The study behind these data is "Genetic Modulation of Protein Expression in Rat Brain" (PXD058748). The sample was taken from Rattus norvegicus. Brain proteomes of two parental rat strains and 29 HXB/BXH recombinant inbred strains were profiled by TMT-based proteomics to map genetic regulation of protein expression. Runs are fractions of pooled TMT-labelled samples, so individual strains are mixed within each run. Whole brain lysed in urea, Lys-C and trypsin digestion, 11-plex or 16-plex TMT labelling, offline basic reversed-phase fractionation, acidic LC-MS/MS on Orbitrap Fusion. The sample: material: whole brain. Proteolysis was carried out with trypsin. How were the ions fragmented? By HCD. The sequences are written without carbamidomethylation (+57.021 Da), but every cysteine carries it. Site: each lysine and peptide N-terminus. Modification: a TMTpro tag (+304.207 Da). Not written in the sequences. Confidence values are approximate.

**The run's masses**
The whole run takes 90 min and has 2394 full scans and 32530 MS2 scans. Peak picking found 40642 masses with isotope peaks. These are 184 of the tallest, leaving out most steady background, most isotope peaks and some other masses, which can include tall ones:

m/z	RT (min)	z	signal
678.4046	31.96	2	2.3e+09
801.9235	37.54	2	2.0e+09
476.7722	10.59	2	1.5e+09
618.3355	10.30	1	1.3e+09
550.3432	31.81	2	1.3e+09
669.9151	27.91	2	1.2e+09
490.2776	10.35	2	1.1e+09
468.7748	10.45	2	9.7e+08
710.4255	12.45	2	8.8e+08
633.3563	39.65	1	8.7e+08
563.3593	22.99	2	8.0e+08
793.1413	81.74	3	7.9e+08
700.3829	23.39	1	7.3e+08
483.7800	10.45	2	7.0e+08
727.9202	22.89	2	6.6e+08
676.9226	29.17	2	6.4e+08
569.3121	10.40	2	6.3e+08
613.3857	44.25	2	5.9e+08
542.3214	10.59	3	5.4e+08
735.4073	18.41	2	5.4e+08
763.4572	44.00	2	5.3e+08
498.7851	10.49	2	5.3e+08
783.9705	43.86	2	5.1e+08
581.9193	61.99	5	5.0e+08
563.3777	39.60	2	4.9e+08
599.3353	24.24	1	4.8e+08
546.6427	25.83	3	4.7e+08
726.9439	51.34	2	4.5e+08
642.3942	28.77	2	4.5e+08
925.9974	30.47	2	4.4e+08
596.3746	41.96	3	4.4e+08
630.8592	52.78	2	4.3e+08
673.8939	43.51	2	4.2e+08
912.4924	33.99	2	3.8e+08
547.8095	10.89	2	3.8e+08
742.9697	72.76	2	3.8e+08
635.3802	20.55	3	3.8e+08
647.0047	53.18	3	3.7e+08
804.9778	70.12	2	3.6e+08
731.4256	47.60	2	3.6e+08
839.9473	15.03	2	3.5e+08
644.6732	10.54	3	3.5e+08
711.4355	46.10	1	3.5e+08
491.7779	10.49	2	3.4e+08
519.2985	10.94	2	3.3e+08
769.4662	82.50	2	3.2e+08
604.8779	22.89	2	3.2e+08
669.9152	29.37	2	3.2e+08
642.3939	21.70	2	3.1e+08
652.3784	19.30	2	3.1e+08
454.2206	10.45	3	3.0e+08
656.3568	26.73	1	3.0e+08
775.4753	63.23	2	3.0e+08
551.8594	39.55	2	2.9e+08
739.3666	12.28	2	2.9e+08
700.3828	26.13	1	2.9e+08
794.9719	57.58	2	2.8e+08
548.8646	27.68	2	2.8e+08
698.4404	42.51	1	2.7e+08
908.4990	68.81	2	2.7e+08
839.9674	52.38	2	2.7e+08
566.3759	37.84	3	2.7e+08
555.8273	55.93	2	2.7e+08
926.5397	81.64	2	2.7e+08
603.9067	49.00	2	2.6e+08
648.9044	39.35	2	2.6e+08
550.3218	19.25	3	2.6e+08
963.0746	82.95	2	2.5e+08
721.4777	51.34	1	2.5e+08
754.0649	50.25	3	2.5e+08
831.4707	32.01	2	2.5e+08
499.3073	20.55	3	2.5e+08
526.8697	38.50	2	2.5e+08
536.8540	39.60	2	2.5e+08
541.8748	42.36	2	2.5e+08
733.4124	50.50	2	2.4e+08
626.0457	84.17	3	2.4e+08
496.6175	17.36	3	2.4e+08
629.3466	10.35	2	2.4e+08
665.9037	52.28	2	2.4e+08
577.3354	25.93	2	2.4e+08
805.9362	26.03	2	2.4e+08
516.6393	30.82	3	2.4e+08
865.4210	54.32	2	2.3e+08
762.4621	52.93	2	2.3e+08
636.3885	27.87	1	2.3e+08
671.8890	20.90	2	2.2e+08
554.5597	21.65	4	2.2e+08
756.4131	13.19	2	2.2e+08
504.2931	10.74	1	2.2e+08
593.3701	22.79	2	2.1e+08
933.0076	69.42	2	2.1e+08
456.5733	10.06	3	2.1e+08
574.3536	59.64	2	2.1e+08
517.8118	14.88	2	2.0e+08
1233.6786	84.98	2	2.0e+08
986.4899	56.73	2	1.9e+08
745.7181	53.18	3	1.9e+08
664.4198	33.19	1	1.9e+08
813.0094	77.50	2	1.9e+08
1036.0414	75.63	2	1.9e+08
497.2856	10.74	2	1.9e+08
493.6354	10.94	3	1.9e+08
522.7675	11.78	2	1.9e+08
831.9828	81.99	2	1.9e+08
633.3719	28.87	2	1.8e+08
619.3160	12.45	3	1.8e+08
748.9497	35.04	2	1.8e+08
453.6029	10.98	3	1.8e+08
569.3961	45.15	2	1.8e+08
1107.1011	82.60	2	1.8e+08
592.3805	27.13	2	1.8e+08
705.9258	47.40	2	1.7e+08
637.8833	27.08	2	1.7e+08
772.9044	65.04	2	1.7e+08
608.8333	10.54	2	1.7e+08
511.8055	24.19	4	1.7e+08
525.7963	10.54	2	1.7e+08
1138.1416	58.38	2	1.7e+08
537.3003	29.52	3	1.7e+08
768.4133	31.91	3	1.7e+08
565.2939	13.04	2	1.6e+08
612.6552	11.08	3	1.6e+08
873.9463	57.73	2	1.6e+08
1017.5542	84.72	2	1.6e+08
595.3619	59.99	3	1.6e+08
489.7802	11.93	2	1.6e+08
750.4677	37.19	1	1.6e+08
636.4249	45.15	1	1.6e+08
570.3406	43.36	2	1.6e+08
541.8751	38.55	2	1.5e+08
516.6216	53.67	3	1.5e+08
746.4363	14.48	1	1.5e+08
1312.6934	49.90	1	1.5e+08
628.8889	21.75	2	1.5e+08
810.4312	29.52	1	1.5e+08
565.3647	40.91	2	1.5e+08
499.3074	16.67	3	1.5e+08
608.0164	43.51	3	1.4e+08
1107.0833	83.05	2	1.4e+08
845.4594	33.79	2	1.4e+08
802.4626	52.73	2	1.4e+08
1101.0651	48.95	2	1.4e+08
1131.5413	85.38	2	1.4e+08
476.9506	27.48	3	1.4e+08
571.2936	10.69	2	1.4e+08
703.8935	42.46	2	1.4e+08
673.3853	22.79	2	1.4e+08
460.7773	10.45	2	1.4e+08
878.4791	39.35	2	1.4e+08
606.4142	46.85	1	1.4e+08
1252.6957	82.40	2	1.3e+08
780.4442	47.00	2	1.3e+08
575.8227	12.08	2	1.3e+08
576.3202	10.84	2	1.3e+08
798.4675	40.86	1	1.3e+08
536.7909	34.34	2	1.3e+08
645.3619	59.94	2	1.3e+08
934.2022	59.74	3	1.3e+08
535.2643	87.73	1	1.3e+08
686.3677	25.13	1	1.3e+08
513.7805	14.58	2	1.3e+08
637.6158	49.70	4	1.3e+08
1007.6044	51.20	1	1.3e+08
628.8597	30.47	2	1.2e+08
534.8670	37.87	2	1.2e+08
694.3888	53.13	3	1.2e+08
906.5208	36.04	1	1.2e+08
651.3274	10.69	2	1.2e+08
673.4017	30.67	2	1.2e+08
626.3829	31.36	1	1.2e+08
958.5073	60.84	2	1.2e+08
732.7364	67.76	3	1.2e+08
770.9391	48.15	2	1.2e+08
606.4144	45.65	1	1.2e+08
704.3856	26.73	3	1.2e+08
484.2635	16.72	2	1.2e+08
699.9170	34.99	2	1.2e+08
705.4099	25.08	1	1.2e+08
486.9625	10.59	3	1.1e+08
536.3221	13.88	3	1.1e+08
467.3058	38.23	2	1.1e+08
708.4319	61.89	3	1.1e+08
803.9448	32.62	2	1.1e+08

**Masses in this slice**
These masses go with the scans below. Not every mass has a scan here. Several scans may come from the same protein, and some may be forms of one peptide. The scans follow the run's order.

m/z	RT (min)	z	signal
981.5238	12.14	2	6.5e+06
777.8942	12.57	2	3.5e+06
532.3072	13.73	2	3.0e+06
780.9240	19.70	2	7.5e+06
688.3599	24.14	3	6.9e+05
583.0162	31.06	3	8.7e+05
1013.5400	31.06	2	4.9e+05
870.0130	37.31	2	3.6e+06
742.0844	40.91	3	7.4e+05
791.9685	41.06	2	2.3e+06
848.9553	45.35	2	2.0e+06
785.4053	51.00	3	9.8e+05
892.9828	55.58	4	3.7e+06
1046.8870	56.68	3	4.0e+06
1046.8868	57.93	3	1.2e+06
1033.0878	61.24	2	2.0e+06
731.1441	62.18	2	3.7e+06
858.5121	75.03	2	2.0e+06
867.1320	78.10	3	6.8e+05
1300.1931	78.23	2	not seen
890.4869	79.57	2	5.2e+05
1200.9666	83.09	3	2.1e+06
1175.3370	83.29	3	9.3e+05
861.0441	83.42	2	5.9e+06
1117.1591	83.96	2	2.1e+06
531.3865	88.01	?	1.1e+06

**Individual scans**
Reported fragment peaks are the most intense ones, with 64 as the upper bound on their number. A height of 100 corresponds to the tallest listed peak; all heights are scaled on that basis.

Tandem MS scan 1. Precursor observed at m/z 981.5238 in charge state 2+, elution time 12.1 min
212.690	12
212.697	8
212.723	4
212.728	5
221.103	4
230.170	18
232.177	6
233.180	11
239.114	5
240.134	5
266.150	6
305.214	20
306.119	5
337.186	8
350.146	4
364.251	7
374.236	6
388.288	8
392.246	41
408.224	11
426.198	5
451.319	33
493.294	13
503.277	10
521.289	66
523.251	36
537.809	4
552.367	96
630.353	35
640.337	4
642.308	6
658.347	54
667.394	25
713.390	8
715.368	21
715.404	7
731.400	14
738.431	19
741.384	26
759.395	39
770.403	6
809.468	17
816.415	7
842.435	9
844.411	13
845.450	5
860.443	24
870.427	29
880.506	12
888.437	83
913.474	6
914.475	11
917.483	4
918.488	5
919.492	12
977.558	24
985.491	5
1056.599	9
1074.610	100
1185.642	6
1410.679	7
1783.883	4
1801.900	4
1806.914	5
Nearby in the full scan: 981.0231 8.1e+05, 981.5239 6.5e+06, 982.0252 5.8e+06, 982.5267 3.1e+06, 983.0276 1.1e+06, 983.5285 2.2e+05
Assignment: SEHTEPPAAADTK
Probability correct: 0.99
Also possible: none in contention
From: Na(+)/H(+) exchange regulatory cofactor NHE-RF1 (Nherf1, Q9JJ19)
Interpreted peaks: y1 +K 451.319, y2 +T 552.367, y3 +D 667.394, y4 +A 738.431, y5 +A 809.468, y6 +A 880.506, y7 +P 977.558, y8 +P 1074.610, y8^2 537.809, b1 +S 392.246, b2 +E 521.289, b3 +H 658.347, b4 +T 759.395, b5 +E 888.437, b6 +P 985.491, b11 1410.679, y8-18 1056.599, y9-18 1185.642, b2-18 503.277, b3-18 640.337, b4-18 741.384, b5-18 870.427, a1 364.251, a2 493.294, a3 630.353, a4 731.400, a5 860.443, HT-18 internal 221.103, HT internal 239.114, PAA internal 240.134, PPA internal 266.150, PPAA internal 337.186, PPAAA internal 408.224, PAAAD internal 426.198, PPAAAD internal 523.251, tag ion 305.214

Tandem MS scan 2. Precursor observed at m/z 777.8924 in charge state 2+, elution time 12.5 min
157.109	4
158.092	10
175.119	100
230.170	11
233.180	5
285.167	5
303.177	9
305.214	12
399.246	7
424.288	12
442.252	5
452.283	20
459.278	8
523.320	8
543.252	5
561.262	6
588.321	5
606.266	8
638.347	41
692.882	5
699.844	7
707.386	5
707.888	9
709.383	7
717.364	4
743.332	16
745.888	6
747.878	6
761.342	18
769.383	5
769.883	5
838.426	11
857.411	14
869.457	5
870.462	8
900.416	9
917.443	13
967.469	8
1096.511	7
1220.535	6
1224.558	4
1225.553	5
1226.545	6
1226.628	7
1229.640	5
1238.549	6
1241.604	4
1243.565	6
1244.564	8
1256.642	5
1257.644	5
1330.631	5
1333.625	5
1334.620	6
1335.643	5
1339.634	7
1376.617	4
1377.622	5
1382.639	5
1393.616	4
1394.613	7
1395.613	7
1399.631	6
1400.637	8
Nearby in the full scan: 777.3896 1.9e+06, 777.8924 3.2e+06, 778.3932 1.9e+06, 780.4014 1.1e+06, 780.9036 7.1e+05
Assignment: GMPM[Oxidation]TEEQRR
Probability correct: 0.45
Also possible: GM[Oxidation]PMTEEQRR [0.45]
From: Neurobeachin (Nbea, A0A8I6AP41)
Interpreted peaks (first sequence): y1 +R 175.119, y3 +QR 459.278, y4 +E 588.321, y5 +E 717.364, b8 1224.558, y1-18 157.109, y1-17 158.092, y3-17 442.252, prec-64^2 745.888, prec-17^2 769.383, EEQR internal 543.252, tag ion 305.214, prec-17^2 13C 769.883, b8 13C 1225.553

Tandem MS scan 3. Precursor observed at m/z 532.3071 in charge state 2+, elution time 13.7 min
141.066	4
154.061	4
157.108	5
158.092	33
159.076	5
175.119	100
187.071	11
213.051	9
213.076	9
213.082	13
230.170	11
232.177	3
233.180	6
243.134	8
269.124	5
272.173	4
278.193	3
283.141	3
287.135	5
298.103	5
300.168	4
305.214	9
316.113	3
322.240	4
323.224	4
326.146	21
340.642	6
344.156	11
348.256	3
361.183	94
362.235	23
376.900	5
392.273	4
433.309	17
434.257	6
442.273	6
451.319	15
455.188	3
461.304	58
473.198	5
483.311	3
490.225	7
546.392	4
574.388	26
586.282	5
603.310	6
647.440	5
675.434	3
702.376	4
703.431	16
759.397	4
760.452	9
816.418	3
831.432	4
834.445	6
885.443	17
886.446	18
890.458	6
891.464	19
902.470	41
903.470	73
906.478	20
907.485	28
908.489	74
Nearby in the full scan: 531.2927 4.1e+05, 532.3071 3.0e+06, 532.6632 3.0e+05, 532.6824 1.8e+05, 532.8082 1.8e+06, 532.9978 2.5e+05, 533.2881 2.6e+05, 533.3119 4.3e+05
Assignment: GVIEGER
Probability correct: 0.98
Also possible: none in contention
From: Importin N-terminal domain-containing protein (Ipo11, A0ABK0LEZ4)
Interpreted peaks: y1 +R 175.119, y3 +GE 361.183, y4 +E 490.225, y5 +I 603.310, y6 +V 702.376, b1 +G 362.235, b2 +V 461.304, b3 +I 574.388, b4 +E 703.431, b5 +G 760.452, y1-18 157.108, y1-17 158.092, y2-17 287.135, y3-17 344.156, y4-17 473.198, y5-17 586.282, a2 433.309, a3 546.392, a4 675.434, EG-28 internal 159.076, EG internal 187.071, IE internal 243.134, EGE-18 internal 298.103, EGE internal 316.113, tag ion 305.214

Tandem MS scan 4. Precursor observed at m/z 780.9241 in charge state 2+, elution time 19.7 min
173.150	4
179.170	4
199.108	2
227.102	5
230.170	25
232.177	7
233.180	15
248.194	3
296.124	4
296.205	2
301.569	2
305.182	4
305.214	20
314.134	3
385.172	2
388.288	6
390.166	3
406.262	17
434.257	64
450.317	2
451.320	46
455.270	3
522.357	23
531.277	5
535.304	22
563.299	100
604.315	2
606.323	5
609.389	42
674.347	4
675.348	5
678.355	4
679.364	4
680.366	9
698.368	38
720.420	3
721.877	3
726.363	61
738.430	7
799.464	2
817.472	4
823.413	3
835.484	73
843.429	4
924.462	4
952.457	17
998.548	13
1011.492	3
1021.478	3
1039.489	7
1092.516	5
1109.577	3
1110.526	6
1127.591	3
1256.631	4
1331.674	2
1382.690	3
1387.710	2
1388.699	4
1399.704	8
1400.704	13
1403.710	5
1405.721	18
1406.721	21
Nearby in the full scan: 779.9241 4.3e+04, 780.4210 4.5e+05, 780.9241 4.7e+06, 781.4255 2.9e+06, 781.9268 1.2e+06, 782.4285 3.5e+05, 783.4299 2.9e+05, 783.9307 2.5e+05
Assignment: EELM[Oxidation]ESAK
Probability correct: 0.55
Also possible: none in contention
Interpreted peaks: y1 +K 451.320, y2 +A 522.357, y3 +S 609.389, y4 +E 738.430, y6 +LM[Oxidation] 998.548, y7 +E 1127.591, b1 +E 434.257, b2 +E 563.299, b4 +LM[Oxidation] 823.413, b5 +E 952.457, b6 +S 1039.489, b7 +A 1110.526, y4-18 720.420, y7-18 1109.577, b6-18 1021.478, b7-18 1092.516, a1 406.262, a2 535.304, a5 924.462, a6 1011.492, ELM[Oxidation] internal 390.166, tag ion 305.214

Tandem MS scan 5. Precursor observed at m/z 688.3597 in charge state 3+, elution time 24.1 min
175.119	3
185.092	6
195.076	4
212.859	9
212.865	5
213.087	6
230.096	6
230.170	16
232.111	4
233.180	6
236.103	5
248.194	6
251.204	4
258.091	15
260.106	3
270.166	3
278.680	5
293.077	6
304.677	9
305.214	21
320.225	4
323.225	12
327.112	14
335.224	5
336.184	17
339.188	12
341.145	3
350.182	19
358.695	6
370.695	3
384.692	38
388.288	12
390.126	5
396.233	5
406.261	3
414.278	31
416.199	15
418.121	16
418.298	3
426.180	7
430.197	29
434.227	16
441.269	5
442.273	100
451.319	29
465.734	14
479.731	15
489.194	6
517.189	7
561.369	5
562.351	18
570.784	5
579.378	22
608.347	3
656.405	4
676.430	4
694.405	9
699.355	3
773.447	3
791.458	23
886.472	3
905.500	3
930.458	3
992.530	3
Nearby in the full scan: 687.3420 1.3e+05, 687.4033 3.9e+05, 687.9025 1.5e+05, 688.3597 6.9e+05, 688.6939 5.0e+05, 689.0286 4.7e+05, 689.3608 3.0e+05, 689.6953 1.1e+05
Assignment: HPCCVLSNPDQK
Probability correct: 0.99
Also possible: none in contention
From: Nuclear factor 1 (Nfib, A0ABK0M4W7)
Interpreted peaks: y1 +K 451.319, y2 +Q 579.378, y3 +D 694.405, y4 +P 791.458, y4^2 396.233, y5 +N 905.500, y6 +S 992.530, b1 +H 442.273, b2^2 +P 270.166, b3 +C 699.355, b3^2 350.182, b4^2 +C 430.197, b5^2 +V 479.731, y2-18 561.369, y2-17 562.351, y4-18 773.447, b7-18^2 570.784, a1 414.278, PD-28 internal 185.092, PD internal 213.087, PC-28 internal 230.096, CV-28 internal 232.111, PC internal 258.091, CV internal 260.106, PDQ internal 341.145, PCC internal 418.121, PCCV internal 517.189, tag ion 305.214

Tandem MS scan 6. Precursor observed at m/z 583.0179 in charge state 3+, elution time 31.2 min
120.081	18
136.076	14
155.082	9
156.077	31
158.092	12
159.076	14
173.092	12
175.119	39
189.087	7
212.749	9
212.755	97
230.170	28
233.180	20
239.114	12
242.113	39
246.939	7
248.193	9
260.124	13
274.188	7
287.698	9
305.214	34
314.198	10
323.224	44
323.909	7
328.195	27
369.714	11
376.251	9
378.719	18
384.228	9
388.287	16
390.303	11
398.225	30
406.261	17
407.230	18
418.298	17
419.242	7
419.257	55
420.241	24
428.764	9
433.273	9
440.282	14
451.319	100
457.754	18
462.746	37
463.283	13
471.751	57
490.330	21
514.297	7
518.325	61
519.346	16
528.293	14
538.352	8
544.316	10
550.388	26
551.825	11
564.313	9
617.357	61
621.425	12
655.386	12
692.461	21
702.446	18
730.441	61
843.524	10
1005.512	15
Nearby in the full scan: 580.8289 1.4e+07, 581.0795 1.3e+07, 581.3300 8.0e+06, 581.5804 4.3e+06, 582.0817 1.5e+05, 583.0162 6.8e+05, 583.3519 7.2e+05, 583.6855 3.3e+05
Assignment: NVHTGELAAVK
Probability correct: 0.99
Also possible: none in contention
From: Mitogen-activated protein kinase kinase kinase kinase (Map4k5, A0A8I6AJ75)
Interpreted peaks: y1 +K 451.319, y2 +V 550.388, y3 +A 621.425, y4 +A 692.461, b1 +N 419.257, b2 +V 518.325, b3 +H 655.386, b3^2 328.195, b4^2 +T 378.719, b5^2 +G 407.230, b6^2 +E 471.751, b7^2 +L 528.293, b4-18^2 369.714, b5-18^2 398.225, b6-18^2 462.746, a2 490.330, tag ion 305.214

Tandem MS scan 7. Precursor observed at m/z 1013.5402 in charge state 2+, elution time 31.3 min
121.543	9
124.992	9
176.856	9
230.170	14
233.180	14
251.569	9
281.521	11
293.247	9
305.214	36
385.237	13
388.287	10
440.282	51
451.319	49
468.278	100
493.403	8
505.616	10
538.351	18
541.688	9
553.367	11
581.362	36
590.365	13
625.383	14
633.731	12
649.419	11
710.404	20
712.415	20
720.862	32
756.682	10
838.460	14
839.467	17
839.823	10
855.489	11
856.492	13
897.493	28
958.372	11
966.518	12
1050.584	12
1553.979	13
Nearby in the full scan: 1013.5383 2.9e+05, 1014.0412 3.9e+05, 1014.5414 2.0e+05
Assignment: YIEQQYGQSSSK
Probability correct: 0.99
Also possible: none in contention
From: Solute carrier organic anion transporter family member 1C1 (Slco1c1, Q9EPZ7)
Interpreted peaks: y1 +K 451.319, y2 +S 538.351, y3 +S 625.383, y4 +S 712.415, y6 +GQ 897.493, b1 +Y 468.278, b2 +I 581.362, b3 +E 710.404, b4 +Q 838.460, b5 +Q 966.518, a1 440.282, a2 553.367, tag ion 305.214

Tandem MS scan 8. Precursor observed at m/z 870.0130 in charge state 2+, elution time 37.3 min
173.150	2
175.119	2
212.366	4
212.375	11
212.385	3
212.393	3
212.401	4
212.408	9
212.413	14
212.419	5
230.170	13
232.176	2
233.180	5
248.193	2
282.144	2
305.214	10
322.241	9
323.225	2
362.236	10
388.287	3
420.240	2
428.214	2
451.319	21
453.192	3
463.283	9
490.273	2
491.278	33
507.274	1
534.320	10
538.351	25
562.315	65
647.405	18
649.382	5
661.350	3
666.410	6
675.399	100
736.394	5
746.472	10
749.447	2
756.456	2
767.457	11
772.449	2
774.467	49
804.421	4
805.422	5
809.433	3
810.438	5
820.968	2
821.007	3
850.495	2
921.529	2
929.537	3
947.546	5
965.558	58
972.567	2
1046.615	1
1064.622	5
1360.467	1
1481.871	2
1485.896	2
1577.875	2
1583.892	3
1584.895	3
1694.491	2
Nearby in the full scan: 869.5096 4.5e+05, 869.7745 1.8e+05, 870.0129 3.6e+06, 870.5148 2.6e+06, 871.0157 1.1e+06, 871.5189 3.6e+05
Assignment: GEALVPTTQSK
Probability correct: 0.99
Also possible: none in contention
From: WD repeat and FYVE domain-containing protein 3 (Wdfy3, A0A8I6A7K7)
Interpreted peaks: y1 +K 451.319, y2 +S 538.351, y3 +Q 666.410, y4 +T 767.457, y6 +PT 965.558, y7 +V 1064.622, b1 +G 362.236, b2 +E 491.278, b3 +A 562.315, b4 +L 675.399, b5 +V 774.467, b7 +PT 972.567, y3-17 649.382, y4-18 749.447, y5-18 850.495, y6-18 947.546, y7-18 1046.615, b5-18 756.456, a2 463.283, a3 534.320, a4 647.405, a5 746.472, PTTQ internal 428.214, tag ion 305.214

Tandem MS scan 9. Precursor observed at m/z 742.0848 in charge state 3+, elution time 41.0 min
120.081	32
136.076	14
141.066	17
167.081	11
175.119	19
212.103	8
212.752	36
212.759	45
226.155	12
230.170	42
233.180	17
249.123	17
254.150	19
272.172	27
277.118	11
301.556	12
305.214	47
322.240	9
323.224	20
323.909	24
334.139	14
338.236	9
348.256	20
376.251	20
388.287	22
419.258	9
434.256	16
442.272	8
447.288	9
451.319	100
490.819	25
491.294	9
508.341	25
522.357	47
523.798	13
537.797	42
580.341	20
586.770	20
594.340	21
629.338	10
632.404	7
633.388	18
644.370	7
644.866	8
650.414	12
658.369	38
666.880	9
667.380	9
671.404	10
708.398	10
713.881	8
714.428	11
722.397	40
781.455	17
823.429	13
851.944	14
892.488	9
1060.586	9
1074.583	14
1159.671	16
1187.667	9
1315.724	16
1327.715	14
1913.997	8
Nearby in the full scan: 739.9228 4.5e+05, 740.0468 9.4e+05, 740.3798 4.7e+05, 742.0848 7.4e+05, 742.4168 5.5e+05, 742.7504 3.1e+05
Assignment: ERLEQNLQQMQAK
Probability correct: 0.99
Also possible: none in contention
From: Nucleoprotein TPR (Tpr, F1MA98)
Interpreted peaks: y1 +K 451.319, y2 +A 522.357, y3 +Q 650.414, y4 +M 781.455, b1 +E 434.256, b6 1074.583, b6^2 537.797, b7 +L 1187.667, b7^2 594.340, b8 +Q 1315.724, b8^2 658.369, b9^2 +Q 722.397, b11^2 +MQ 851.944, y3-18 632.404, y3-17 633.388, y5-17 892.488, b9-17^2 713.881, a7 1159.671, tag ion 305.214

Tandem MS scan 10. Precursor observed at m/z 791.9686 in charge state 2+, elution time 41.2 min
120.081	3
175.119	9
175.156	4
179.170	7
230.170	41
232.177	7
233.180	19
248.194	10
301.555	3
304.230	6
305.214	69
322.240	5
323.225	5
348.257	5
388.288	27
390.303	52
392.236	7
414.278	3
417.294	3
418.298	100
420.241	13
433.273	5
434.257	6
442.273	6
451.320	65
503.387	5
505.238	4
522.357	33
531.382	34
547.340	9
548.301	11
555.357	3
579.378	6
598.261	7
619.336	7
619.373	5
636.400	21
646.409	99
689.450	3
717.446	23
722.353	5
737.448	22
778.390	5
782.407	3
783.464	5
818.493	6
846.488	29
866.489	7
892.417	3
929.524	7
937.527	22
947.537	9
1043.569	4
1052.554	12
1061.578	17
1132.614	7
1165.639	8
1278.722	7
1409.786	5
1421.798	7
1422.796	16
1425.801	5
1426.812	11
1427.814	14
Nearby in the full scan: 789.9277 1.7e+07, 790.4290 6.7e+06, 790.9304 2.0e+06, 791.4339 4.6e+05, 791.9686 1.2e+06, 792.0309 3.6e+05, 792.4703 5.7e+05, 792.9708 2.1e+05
Assignment: LIDAETNAK
Probability correct: 0.99
Also possible: none in contention
From: Triokinase/FMN cyclase (Tkfc, Q4KLZ6)
Interpreted peaks: y1 +K 451.320, y2 +A 522.357, y3 +N 636.400, y4 +T 737.448, y5 +E 866.489, y6 +A 937.527, y7 +D 1052.554, y8 +I 1165.639, b1 +L 418.298, b2 +I 531.382, b3 +D 646.409, b4 +A 717.446, b5 +E 846.488, b6 +T 947.537, b7 +N 1061.578, b8 +A 1132.614, y3-17 619.373, b6-18 929.524, b7-18 1043.569, a1 390.303, a2 503.387, a4 689.450, a5 818.493, tag ion 305.214

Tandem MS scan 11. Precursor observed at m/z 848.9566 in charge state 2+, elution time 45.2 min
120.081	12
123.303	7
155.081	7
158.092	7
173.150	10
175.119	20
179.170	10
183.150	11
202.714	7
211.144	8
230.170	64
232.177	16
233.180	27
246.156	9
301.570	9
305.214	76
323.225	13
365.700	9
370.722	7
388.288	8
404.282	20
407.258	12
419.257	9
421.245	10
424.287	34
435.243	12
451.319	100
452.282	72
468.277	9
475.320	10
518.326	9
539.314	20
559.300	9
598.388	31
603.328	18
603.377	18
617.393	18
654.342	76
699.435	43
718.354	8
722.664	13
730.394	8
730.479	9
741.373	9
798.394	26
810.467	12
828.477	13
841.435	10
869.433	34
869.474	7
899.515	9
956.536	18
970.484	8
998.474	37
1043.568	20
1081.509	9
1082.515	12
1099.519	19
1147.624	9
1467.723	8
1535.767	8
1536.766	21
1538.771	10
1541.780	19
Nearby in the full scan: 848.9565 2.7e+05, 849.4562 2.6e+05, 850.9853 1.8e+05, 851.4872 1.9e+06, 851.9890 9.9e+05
Assignment: FSDSGAETFK
Probability correct: 0.99
Also possible: none in contention
From: Capping protein inhibiting regulator of actin dynamics (Cracd, A0ABK0LCY4)
Interpreted peaks: y1 +K 451.319, y2 +F 598.388, y3 +T 699.435, y4 +E 828.477, y5 +A 899.515, y6 +G 956.536, y7 +S 1043.568, b1 +F 452.282, b2 +S 539.314, b3 +D 654.342, b4 +S 741.373, b5 +G 798.394, b6 +A 869.433, b7 +E 998.474, b8 +T 1099.519, y4-18 810.467, b8-18 1081.509, a1 424.287, a6 841.435, a7 970.484, imm. F 120.081, tag ion 305.214, b8-18 13C 1082.515

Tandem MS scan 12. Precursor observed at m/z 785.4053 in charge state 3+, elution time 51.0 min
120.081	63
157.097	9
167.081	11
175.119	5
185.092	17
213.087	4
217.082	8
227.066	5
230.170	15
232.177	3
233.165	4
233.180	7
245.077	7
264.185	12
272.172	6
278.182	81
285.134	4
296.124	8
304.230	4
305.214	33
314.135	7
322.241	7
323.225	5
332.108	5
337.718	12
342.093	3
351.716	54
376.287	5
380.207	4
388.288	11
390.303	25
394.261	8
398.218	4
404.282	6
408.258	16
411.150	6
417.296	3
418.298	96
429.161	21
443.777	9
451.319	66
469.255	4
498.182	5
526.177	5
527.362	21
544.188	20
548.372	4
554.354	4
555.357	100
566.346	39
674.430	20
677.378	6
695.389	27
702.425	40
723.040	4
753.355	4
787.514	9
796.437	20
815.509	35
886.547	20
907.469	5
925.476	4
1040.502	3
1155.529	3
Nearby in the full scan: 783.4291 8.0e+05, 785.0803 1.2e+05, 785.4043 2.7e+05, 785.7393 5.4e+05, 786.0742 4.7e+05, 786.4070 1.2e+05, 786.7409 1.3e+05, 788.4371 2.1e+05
Assignment: LHFLAPSEDDETEDK
Probability correct: 0.99
Also possible: none in contention
From: Prolyl 3-hydroxylase OGFOD1 (Ogfod1, A0ABK0M6J4)
Interpreted peaks: y1 +K 451.319, y2 +D 566.346, y3 +E 695.389, y4 +T 796.437, y5 +E 925.476, y6 +D 1040.502, y7 +D 1155.529, b1 +L 418.298, b2 +H 555.357, b2^2 278.182, b3 +F 702.425, b3^2 351.716, b4 +L 815.509, b4^2 408.258, b5 +A 886.547, b5^2 443.777, y3-18 677.378, y5-18 907.469, a1 390.303, a2 527.362, a3 674.430, a4 787.514, PS-28 internal 157.097, PS-18 internal 167.081, PS internal 185.092, SE internal 217.082, ED-18 internal 227.066, ED internal 245.077, HF internal 285.134, PSE-18 internal 296.124, PSE internal 314.135, SED internal 332.108, HFL internal 398.218, PSED internal 429.161, HFLA internal 469.255, PSEDD internal 544.188, imm. F 120.081, tag ion 305.214

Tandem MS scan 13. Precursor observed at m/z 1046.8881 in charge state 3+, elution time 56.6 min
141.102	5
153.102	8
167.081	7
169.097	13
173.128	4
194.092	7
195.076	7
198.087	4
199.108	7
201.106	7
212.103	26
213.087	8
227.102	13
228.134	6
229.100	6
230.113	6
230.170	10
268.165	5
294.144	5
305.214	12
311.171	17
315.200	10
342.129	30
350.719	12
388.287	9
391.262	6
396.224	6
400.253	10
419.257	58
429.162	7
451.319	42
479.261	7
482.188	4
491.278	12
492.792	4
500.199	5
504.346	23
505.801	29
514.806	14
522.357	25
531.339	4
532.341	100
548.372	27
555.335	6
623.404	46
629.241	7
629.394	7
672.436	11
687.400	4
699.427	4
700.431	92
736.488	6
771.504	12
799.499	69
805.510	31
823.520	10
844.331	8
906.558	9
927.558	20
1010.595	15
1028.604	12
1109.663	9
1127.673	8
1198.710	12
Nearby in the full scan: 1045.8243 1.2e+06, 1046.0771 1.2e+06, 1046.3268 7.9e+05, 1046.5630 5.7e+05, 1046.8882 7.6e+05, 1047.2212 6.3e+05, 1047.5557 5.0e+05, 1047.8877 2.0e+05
Assignment: NLPAVQTVAPMPEDSAENM[Oxidation]SITAK
Probability correct: 0.55
Also possible: NLPAVQTVAPM[Oxidation]PEDSAENMSITAK [0.35]
From: Neurobeachin (Nbea, A0A8I6AP41)
Interpreted peaks (first sequence): y1 +K 451.319, y2 +A 522.357, y3 +T 623.404, y4 +I 736.488, y5 +S 823.520, b1 +N 419.257, b2 +L 532.341, b3 +P 629.394, b4 +A 700.431, b5 +V 799.499, b6 +Q 927.558, b7 +T 1028.604, b8 +V 1127.673, b9 +A 1198.710, y5-18 805.510, y6-64 906.558, b7-18 1010.595, b8-18 1109.663, a1 391.262, a2 504.346, a4 672.436, a5 771.504, PA-28 internal 141.102, PA internal 169.097, PE-28 internal 199.108, PM-28 internal 201.106, QT-18 internal 212.103, PE internal 227.102, VQ internal 228.134, PM internal 229.100, QT internal 230.113, PAV internal 268.165, PED internal 342.129, PAVQ internal 396.224, PEDS internal 429.162, PEDSA internal 500.199, PEDSAE internal 629.241, tag ion 305.214

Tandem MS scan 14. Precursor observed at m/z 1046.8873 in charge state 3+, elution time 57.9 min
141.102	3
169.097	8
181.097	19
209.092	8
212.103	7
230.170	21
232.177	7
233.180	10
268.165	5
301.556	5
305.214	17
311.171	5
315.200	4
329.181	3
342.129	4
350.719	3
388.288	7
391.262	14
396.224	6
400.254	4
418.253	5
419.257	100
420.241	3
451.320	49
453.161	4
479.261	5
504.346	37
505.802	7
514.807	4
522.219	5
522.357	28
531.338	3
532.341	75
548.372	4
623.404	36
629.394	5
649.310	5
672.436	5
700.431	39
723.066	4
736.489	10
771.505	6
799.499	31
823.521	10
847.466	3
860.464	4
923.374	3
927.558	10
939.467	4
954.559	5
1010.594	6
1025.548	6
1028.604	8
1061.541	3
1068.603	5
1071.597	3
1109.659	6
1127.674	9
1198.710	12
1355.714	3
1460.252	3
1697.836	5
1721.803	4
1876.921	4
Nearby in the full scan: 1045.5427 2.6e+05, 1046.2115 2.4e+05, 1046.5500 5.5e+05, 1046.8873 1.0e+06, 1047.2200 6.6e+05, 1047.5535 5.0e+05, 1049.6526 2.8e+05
Assignment: NLPAVQTVAPM[Oxidation]PEDSAENMSITAK
Probability correct: 0.90
Also possible: none in contention
From: Neurobeachin (Nbea, A0A8I6AP41)
Interpreted peaks: y1 +K 451.320, y2 +A 522.357, y3 +T 623.404, y4 +I 736.489, y5 +S 823.521, y6 +M 954.559, y7 +N 1068.603, y10 +SAE 1355.714, b1 +N 419.257, b2 +L 532.341, b3 +P 629.394, b4 +A 700.431, b5 +V 799.499, b6 +Q 927.558, b7 +T 1028.604, b8 +V 1127.674, b9 +A 1198.710, y15-64 1876.921, b7-18 1010.594, b8-18 1109.659, a1 391.262, a2 504.346, a4 672.436, a5 771.505, prec-64^3 1025.548, PA-28 internal 141.102, PA internal 169.097, PAV internal 268.165, VQT-18 internal 311.171, VQT internal 329.181, PED internal 342.129, PAVQ internal 396.224, tag ion 305.214

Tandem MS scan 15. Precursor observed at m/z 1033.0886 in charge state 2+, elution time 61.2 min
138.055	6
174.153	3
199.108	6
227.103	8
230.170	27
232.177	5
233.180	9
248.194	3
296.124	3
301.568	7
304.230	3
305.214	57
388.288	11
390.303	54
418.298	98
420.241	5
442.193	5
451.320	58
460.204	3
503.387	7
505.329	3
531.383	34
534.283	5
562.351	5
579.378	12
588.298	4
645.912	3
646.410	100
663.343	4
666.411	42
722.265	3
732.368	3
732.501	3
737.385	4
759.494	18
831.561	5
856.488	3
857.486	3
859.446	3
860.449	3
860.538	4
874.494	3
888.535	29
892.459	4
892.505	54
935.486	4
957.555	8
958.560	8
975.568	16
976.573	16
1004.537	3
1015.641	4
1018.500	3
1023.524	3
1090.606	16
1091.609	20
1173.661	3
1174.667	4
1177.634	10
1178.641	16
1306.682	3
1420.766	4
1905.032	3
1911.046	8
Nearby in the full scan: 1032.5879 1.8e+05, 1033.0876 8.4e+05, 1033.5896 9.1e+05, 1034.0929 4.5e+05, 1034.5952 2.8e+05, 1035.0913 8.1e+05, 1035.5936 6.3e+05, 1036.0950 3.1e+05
Assignment: LIDLESPTPESQK
Probability correct: 0.99
Also possible: none in contention
From: Signal-induced proliferation-associated 1-like protein 1 (Sipa1l1, O35412)
Interpreted peaks: y1 +K 451.320, y2 +Q 579.378, y3 +S 666.411, y5 +PE 892.505, y7 +PT 1090.606, y8 +S 1177.634, y9 +E 1306.682, b1 +L 418.298, b2 +I 531.383, b3 +D 646.410, b4 +L 759.494, b5 +E 888.535, b6 +S 975.568, b8 +PT 1173.661, y2-17 562.351, y5-18 874.494, b6-18 957.555, a1 390.303, a2 503.387, a5 860.538, PT internal 199.108, PE internal 227.103, PESQ internal 442.193, tag ion 305.214, b6-18 13C 958.560, b6 13C 976.573, y7 13C 1091.609, b8 13C 1174.667

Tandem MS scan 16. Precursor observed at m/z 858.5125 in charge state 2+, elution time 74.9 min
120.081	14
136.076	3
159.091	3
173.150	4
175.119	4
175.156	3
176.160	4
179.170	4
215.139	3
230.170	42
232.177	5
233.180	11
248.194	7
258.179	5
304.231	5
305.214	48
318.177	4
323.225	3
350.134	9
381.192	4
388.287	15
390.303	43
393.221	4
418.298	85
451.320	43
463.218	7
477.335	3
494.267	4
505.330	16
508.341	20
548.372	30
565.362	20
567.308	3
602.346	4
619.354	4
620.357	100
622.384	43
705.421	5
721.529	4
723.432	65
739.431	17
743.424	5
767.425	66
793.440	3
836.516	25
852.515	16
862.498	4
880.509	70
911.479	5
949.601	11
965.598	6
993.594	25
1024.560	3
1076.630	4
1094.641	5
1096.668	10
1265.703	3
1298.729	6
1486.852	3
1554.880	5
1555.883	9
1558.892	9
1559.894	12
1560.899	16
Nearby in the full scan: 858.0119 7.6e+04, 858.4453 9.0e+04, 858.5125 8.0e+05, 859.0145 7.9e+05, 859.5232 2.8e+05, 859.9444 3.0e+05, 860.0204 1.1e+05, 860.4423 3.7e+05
Assignment: LSDFLITGGGK
Probability correct: 0.99
Also possible: none in contention
From: Signal-induced proliferation-associated 1-like protein 1 (Sipa1l1, O35412)
Interpreted peaks: y1 +K 451.320, y2 +G 508.341, y3 +G 565.362, y4 +G 622.384, y5 +T 723.432, y6 +I 836.516, y7 +L 949.601, y8 +F 1096.668, y10 +SD 1298.729, b1 +L 418.298, b2 +S 505.330, b3 +D 620.357, b4 +F 767.425, b5 +L 880.509, b6 +I 993.594, b7 +T 1094.641, b10 +GGG 1265.703, y5-18 705.421, b3-18 602.346, b5-18 862.498, b7-18 1076.630, a1 390.303, a2 477.335, a4 739.431, a5 852.515, a6 965.598, IT internal 215.139, SDF internal 350.134, SDFL internal 463.218, imm. F 120.081, tag ion 305.214

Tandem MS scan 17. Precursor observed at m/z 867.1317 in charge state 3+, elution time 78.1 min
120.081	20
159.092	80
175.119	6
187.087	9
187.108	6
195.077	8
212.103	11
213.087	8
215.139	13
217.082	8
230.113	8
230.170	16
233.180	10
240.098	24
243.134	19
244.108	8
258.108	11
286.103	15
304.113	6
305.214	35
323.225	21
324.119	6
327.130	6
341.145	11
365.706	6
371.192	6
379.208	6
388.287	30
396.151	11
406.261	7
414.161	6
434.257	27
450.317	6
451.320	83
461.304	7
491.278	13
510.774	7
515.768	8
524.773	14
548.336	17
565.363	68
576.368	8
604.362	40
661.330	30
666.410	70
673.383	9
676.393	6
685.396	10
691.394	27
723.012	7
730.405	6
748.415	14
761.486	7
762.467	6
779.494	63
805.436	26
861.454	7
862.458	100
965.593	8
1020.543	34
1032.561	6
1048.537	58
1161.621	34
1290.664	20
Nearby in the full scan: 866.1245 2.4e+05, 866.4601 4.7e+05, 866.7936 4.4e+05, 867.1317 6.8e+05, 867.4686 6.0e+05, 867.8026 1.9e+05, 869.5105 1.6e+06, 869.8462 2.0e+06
Assignment: EGLSGGGWLEQTDSVLTNK
Probability correct: 0.99
Also possible: none in contention
From: WD repeat and FYVE domain-containing protein 3 (Wdfy3, A0A8I6A7K7)
Interpreted peaks: y1 +K 451.320, y2 +N 565.363, y3 +T 666.410, y4 +L 779.494, y6 +SV 965.593, b1 +E 434.257, b2 +G 491.278, b3 +L 604.362, b4 +S 691.394, b5 +G 748.415, b6 +G 805.436, b7 +G 862.458, b8 +W 1048.537, b9 +L 1161.621, b10 +E 1290.664, y2-17 548.336, y4-18 761.486, y4-17 762.467, b4-18 673.383, b5-18 730.405, a1 406.261, a3 576.368, a8 1020.543, prec-17^3 861.454, SV internal 187.108, QT-18 internal 212.103, LT internal 215.139, TD internal 217.082, QT internal 230.113, EQ-18 internal 240.098, LE internal 243.134, GW internal 244.108, EQ internal 258.108, TDS-18 internal 286.103, TDS internal 304.113, LEQ internal 371.192, imm. W 159.092, tag ion 305.214

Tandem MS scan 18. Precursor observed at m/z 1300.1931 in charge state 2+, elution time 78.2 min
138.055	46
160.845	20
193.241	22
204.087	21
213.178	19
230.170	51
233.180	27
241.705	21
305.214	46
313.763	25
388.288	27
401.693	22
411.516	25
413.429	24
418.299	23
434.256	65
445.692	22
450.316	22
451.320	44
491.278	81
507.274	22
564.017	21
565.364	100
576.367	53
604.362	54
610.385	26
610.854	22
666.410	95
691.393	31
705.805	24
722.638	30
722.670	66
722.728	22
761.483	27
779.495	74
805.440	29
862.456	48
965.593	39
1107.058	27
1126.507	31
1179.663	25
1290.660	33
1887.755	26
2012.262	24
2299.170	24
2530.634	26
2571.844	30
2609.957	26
The same neutral mass as scan 17, in a different charge state and at about the same time. Recurring here: that scan's b6, b7, b10, y1, y2, y3, y4 and y6.
Assignment: EGLSGGGWLEQTDSVLTNK
Probability correct: 0.99
Also possible: none in contention
From: WD repeat and FYVE domain-containing protein 3 (Wdfy3, A0A8I6A7K7)
Interpreted peaks: y1 +K 451.320, y2 +N 565.364, y3 +T 666.410, y4 +L 779.495, y6 +SV 965.593, b1 +E 434.256, b2 +G 491.278, b3 +L 604.362, b4 +S 691.393, b6 +GG 805.440, b7 +G 862.456, b10 +WLE 1290.660, y4-18 761.483, a3 576.367, tag ion 305.214

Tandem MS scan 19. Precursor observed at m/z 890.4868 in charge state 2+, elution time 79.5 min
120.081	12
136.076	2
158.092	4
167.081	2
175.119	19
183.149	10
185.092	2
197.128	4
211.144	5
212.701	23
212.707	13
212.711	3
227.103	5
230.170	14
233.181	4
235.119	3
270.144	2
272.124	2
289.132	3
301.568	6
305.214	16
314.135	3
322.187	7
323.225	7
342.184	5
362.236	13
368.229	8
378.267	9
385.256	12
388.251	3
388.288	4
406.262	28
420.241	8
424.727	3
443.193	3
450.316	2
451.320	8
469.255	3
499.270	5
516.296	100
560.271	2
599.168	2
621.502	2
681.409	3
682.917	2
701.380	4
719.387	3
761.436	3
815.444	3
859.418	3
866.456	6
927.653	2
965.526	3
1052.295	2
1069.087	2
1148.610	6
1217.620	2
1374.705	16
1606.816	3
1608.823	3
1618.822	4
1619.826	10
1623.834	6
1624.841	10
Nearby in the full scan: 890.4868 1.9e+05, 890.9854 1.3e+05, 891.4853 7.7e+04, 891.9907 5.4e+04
Assignment: TPESFVLADMPIR
Probability correct: 0.99
Also possible: none in contention
From: Tyrosine-protein phosphatase non-receptor type 12 (Ptpn12, A6K5C4)
Interpreted peaks: y1 +R 175.119, y3 +PI 385.256, y4 +M 516.296, y7 +LAD 815.444, y10 +SFV 1148.610, y12 +PE 1374.705, b1 +T 406.262, b4 +PES 719.387, b5 +F 866.456, b6 +V 965.526, y1-17 158.092, y3-17 368.229, y4-17 499.270, b4-18 701.380, a1 378.267, PI-28 internal 183.149, PI internal 211.144, PE internal 227.103, PES internal 314.135, MPI internal 342.184, PESFV internal 560.271, imm. F 120.081, tag ion 305.214

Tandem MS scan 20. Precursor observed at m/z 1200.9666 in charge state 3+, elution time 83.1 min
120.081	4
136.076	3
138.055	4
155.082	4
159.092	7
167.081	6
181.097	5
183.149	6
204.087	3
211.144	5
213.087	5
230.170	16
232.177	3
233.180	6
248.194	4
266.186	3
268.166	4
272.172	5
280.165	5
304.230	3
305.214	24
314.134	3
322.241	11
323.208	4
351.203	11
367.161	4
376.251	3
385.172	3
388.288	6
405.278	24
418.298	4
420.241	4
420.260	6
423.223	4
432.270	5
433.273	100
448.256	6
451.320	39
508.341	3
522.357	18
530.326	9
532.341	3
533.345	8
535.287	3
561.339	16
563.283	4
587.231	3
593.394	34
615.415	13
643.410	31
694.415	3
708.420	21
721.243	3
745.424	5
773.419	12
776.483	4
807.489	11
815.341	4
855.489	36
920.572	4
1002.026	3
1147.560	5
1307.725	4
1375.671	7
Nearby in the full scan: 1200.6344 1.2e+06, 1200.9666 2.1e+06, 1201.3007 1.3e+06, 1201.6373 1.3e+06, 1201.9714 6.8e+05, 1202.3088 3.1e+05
Assignment: QPIPDPGLM[Oxidation]PLPDTASDLDWSNLVDAAK
Probability correct: 0.90
Also possible: none in contention
From: Signal-induced proliferation-associated 1-like protein 1 (Sipa1l1, O35412)
Interpreted peaks: y1 +K 451.320, y2 +A 522.357, y3 +A 593.394, y4 +D 708.420, y5 +V 807.489, y6 +L 920.572, y9 +WSN 1307.725, b1 +Q 433.273, b2 +P 530.326, b3 +I 643.410, b5 +PD 855.489, a1 405.278, a3 615.415, PG internal 155.082, PI-28 internal 183.149, PI internal 211.144, PD internal 213.087, PGL internal 268.166, PDT internal 314.134, PDPG internal 367.161, PDTA internal 385.172, PIPD internal 423.223, PDTASD internal 587.231, imm. W 159.092, tag ion 305.214

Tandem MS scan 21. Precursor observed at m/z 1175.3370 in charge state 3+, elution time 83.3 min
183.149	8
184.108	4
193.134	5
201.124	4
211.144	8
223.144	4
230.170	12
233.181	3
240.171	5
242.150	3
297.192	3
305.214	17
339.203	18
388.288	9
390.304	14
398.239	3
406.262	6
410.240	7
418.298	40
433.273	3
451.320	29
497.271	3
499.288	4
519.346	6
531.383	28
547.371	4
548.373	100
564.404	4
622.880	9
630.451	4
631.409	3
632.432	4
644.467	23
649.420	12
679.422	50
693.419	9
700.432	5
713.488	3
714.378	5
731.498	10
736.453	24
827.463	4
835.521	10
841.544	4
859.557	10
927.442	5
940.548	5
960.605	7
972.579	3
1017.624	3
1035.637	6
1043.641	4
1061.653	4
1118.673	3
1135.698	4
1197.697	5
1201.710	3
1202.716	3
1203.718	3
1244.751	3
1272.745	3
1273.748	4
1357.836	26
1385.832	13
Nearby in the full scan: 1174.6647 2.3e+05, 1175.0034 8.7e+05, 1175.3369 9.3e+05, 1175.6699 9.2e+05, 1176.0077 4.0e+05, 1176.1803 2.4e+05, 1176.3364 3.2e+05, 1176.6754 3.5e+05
Assignment: ILLSQTTGM[Oxidation]AIPLQASSLDDISLVSTPK
Probability correct: 0.90
Also possible: none in contention
From: Nucleoprotein TPR (Tpr, F1MA98)
Interpreted peaks: y1 +K 451.320, y2 +P 548.373, y3 +T 649.420, y4 +S 736.453, y5 +V 835.521, y7 +SL 1035.637, b1 +I 418.298, b2 +L 531.383, b3 +L 644.467, b4 +S 731.498, b5 +Q 859.557, b6 +T 960.605, b7 +T 1061.653, b8 +G 1118.673, y3-18 631.409, y7-18 1017.624, b4-18 713.488, b5-18 841.544, b7-18 1043.641, b9-64 1201.710, b10-64 1272.745, b11-64 1385.832, a1 390.304, IP-28 internal 183.149, LS internal 201.124, IP internal 211.144, LQ internal 242.150, PLQ internal 339.203, PLQA internal 410.240, PLQAS internal 497.271, tag ion 305.214, b9-64 13C 1202.716, b9-64 13C2 1203.718, b10-64 13C 1273.748

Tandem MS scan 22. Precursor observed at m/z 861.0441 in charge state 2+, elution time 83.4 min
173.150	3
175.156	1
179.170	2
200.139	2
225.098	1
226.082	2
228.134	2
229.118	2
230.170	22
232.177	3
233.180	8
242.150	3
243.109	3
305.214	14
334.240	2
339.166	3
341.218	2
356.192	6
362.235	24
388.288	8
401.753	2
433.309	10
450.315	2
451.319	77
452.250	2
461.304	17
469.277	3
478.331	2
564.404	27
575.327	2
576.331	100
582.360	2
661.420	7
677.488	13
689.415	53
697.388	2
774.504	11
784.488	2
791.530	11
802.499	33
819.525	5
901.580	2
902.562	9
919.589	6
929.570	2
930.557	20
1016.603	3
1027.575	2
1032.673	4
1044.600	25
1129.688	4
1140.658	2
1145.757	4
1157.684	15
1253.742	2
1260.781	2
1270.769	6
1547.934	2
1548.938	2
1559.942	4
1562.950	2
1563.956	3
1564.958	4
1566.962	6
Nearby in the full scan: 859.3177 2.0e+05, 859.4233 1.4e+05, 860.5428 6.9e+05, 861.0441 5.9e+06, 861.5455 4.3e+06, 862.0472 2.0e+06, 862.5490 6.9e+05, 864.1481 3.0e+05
Assignment: GVDLLQNLIK
Probability correct: 0.99
Also possible: none in contention
From: Arf-GAP with SH3 domain, ANK repeat and PH domain-containing protein 1 (Asap1, Q1AAU6)
Interpreted peaks: y1 +K 451.319, y2 +I 564.404, y3 +L 677.488, y4 +N 791.530, y5 +Q 919.589, y6 +L 1032.673, y7 +L 1145.757, y8 +D 1260.781, b1 +G 362.235, b2 +V 461.304, b3 +D 576.331, b4 +L 689.415, b5 +L 802.499, b6 +Q 930.557, b7 +N 1044.600, b8 +L 1157.684, b9 +I 1270.769, y4-17 774.504, y5-17 902.562, b5-18 784.488, b7-17 1027.575, b8-17 1140.658, b9-17 1253.742, a1 334.240, a2 433.309, a4 661.420, a7 1016.603, a8 1129.688, NL-28 internal 200.139, NL internal 228.134, DL internal 229.118, LQ internal 242.150, QN internal 243.109, NLI internal 341.218, LQN internal 356.192, LLQN internal 469.277, tag ion 305.214

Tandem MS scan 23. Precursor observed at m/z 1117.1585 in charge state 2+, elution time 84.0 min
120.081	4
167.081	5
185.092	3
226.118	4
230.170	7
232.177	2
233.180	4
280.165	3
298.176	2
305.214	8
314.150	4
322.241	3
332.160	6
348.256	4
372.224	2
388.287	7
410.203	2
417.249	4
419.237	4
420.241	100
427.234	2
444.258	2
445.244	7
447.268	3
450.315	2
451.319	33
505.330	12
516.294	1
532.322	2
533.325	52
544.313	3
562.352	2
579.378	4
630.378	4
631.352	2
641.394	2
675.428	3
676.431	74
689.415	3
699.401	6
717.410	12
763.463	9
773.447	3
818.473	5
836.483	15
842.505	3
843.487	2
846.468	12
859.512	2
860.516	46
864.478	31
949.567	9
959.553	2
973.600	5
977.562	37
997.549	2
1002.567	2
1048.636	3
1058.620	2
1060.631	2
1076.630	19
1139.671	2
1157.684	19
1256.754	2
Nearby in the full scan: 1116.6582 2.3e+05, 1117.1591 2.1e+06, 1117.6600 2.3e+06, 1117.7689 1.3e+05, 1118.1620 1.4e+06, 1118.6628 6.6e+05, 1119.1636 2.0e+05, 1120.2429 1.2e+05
Assignment: DLPSFLVPSLPSPQK
Probability correct: 0.99
Also possible: none in contention
From: Capping protein inhibiting regulator of actin dynamics (Cracd, A0ABK0LCY4)
Interpreted peaks: y1 +K 451.319, y2 +Q 579.378, y3 +P 676.431, y4 +S 763.463, y5 +P 860.516, y6 +L 973.600, y7 +S 1060.631, y8 +P 1157.684, y9 +V 1256.754, b1 +D 420.241, b2 +L 533.325, b3 +P 630.378, b4 +S 717.410, b5 +F 864.478, b6 +L 977.562, b7 +V 1076.630, y2-17 562.352, y5-18 842.505, y5-17 843.487, y8-18 1139.671, b4-18 699.401, b5-18 846.468, b6-18 959.553, b7-18 1058.620, a2 505.330, a4 689.415, a5 836.483, a6 949.567, a7 1048.636, PS-18 internal 167.081, PS internal 185.092, PQ internal 226.118, LPS-18 internal 280.165, LPS internal 298.176, PSF-18 internal 314.150, PSF internal 332.160, PSPQ internal 410.203, LPSF internal 445.244, PSFLV internal 544.313, imm. F 120.081, tag ion 305.214

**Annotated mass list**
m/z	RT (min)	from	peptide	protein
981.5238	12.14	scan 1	SEHTEPPAAADTK	Nherf1
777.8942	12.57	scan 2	GMPM[Oxidation]TEEQRR (site uncertain)	Nbea
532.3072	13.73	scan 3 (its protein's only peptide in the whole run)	GVIEGER	Ipo11 (rests on one peptide)
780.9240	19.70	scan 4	EELM[Oxidation]ESAK (uncertain)	-
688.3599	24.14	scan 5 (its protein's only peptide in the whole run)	HPCCVLSNPDQK	Nfib (rests on one peptide)
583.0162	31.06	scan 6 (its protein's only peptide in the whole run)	NVHTGELAAVK	Map4k5 (rests on one peptide)
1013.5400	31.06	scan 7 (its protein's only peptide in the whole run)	YIEQQYGQSSSK	Slco1c1 (rests on one peptide)
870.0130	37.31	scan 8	GEALVPTTQSK	Wdfy3
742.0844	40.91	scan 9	ERLEQNLQQMQAK	Tpr
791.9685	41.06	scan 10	LIDAETNAK	Tkfc
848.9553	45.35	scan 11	FSDSGAETFK	Cracd
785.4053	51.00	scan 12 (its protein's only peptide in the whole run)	LHFLAPSEDDETEDK	Ogfod1 (rests on one peptide)
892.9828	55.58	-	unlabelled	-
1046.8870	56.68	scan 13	NLPAVQTVAPMPEDSAENM[Oxidation]SITAK (site uncertain)	Nbea
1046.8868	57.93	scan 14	NLPAVQTVAPM[Oxidation]PEDSAENMSITAK	Nbea
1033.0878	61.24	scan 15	LIDLESPTPESQK	Sipa1l1
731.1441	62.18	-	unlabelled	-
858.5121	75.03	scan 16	LSDFLITGGGK	Sipa1l1
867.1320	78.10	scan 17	EGLSGGGWLEQTDSVLTNK	Wdfy3
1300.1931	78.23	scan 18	EGLSGGGWLEQTDSVLTNK	Wdfy3
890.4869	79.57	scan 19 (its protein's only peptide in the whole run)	TPESFVLADMPIR	Ptpn12 (rests on one peptide)
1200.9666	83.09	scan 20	QPIPDPGLM[Oxidation]PLPDTASDLDWSNLVDAAK	Sipa1l1
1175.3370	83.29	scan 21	ILLSQTTGM[Oxidation]AIPLQASSLDDISLVSTPK	Tpr
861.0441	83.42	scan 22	GVDLLQNLIK	Asap1
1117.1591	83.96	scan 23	DLPSFLVPSLPSPQK	Cracd
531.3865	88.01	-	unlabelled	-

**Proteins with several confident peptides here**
- Scans 2, 13 and 14: 2 peptides of Neurobeachin (Nbea, A0A8I6AP41). These scans cover residues 1301-1310 and 1853-1876 of its 2956 residues.
- Scans 8, 17 and 18: 2 peptides of WD repeat and FYVE domain-containing protein 3 (Wdfy3, A0A8I6A7K7). These scans cover residues 1706-1724 and 2262-2272 of its 3525 residues.
- Scans 9 and 21: 2 peptides of Nucleoprotein TPR (Tpr, F1MA98). These scans cover residues 616-643 and 1284-1296 of its 2360 residues.
- Scans 11 and 23: 2 peptides of Capping protein inhibiting regulator of actin dynamics (Cracd, A0ABK0LCY4). These scans cover residues 833-842 and 901-915 of its 1336 residues.
- Scans 15, 16 and 20: 3 peptides of Signal-induced proliferation-associated 1-like protein 1 (Sipa1l1, O35412). These scans cover residues 243-253, 1562-1574 and 1678-1705 of its 1822 residues.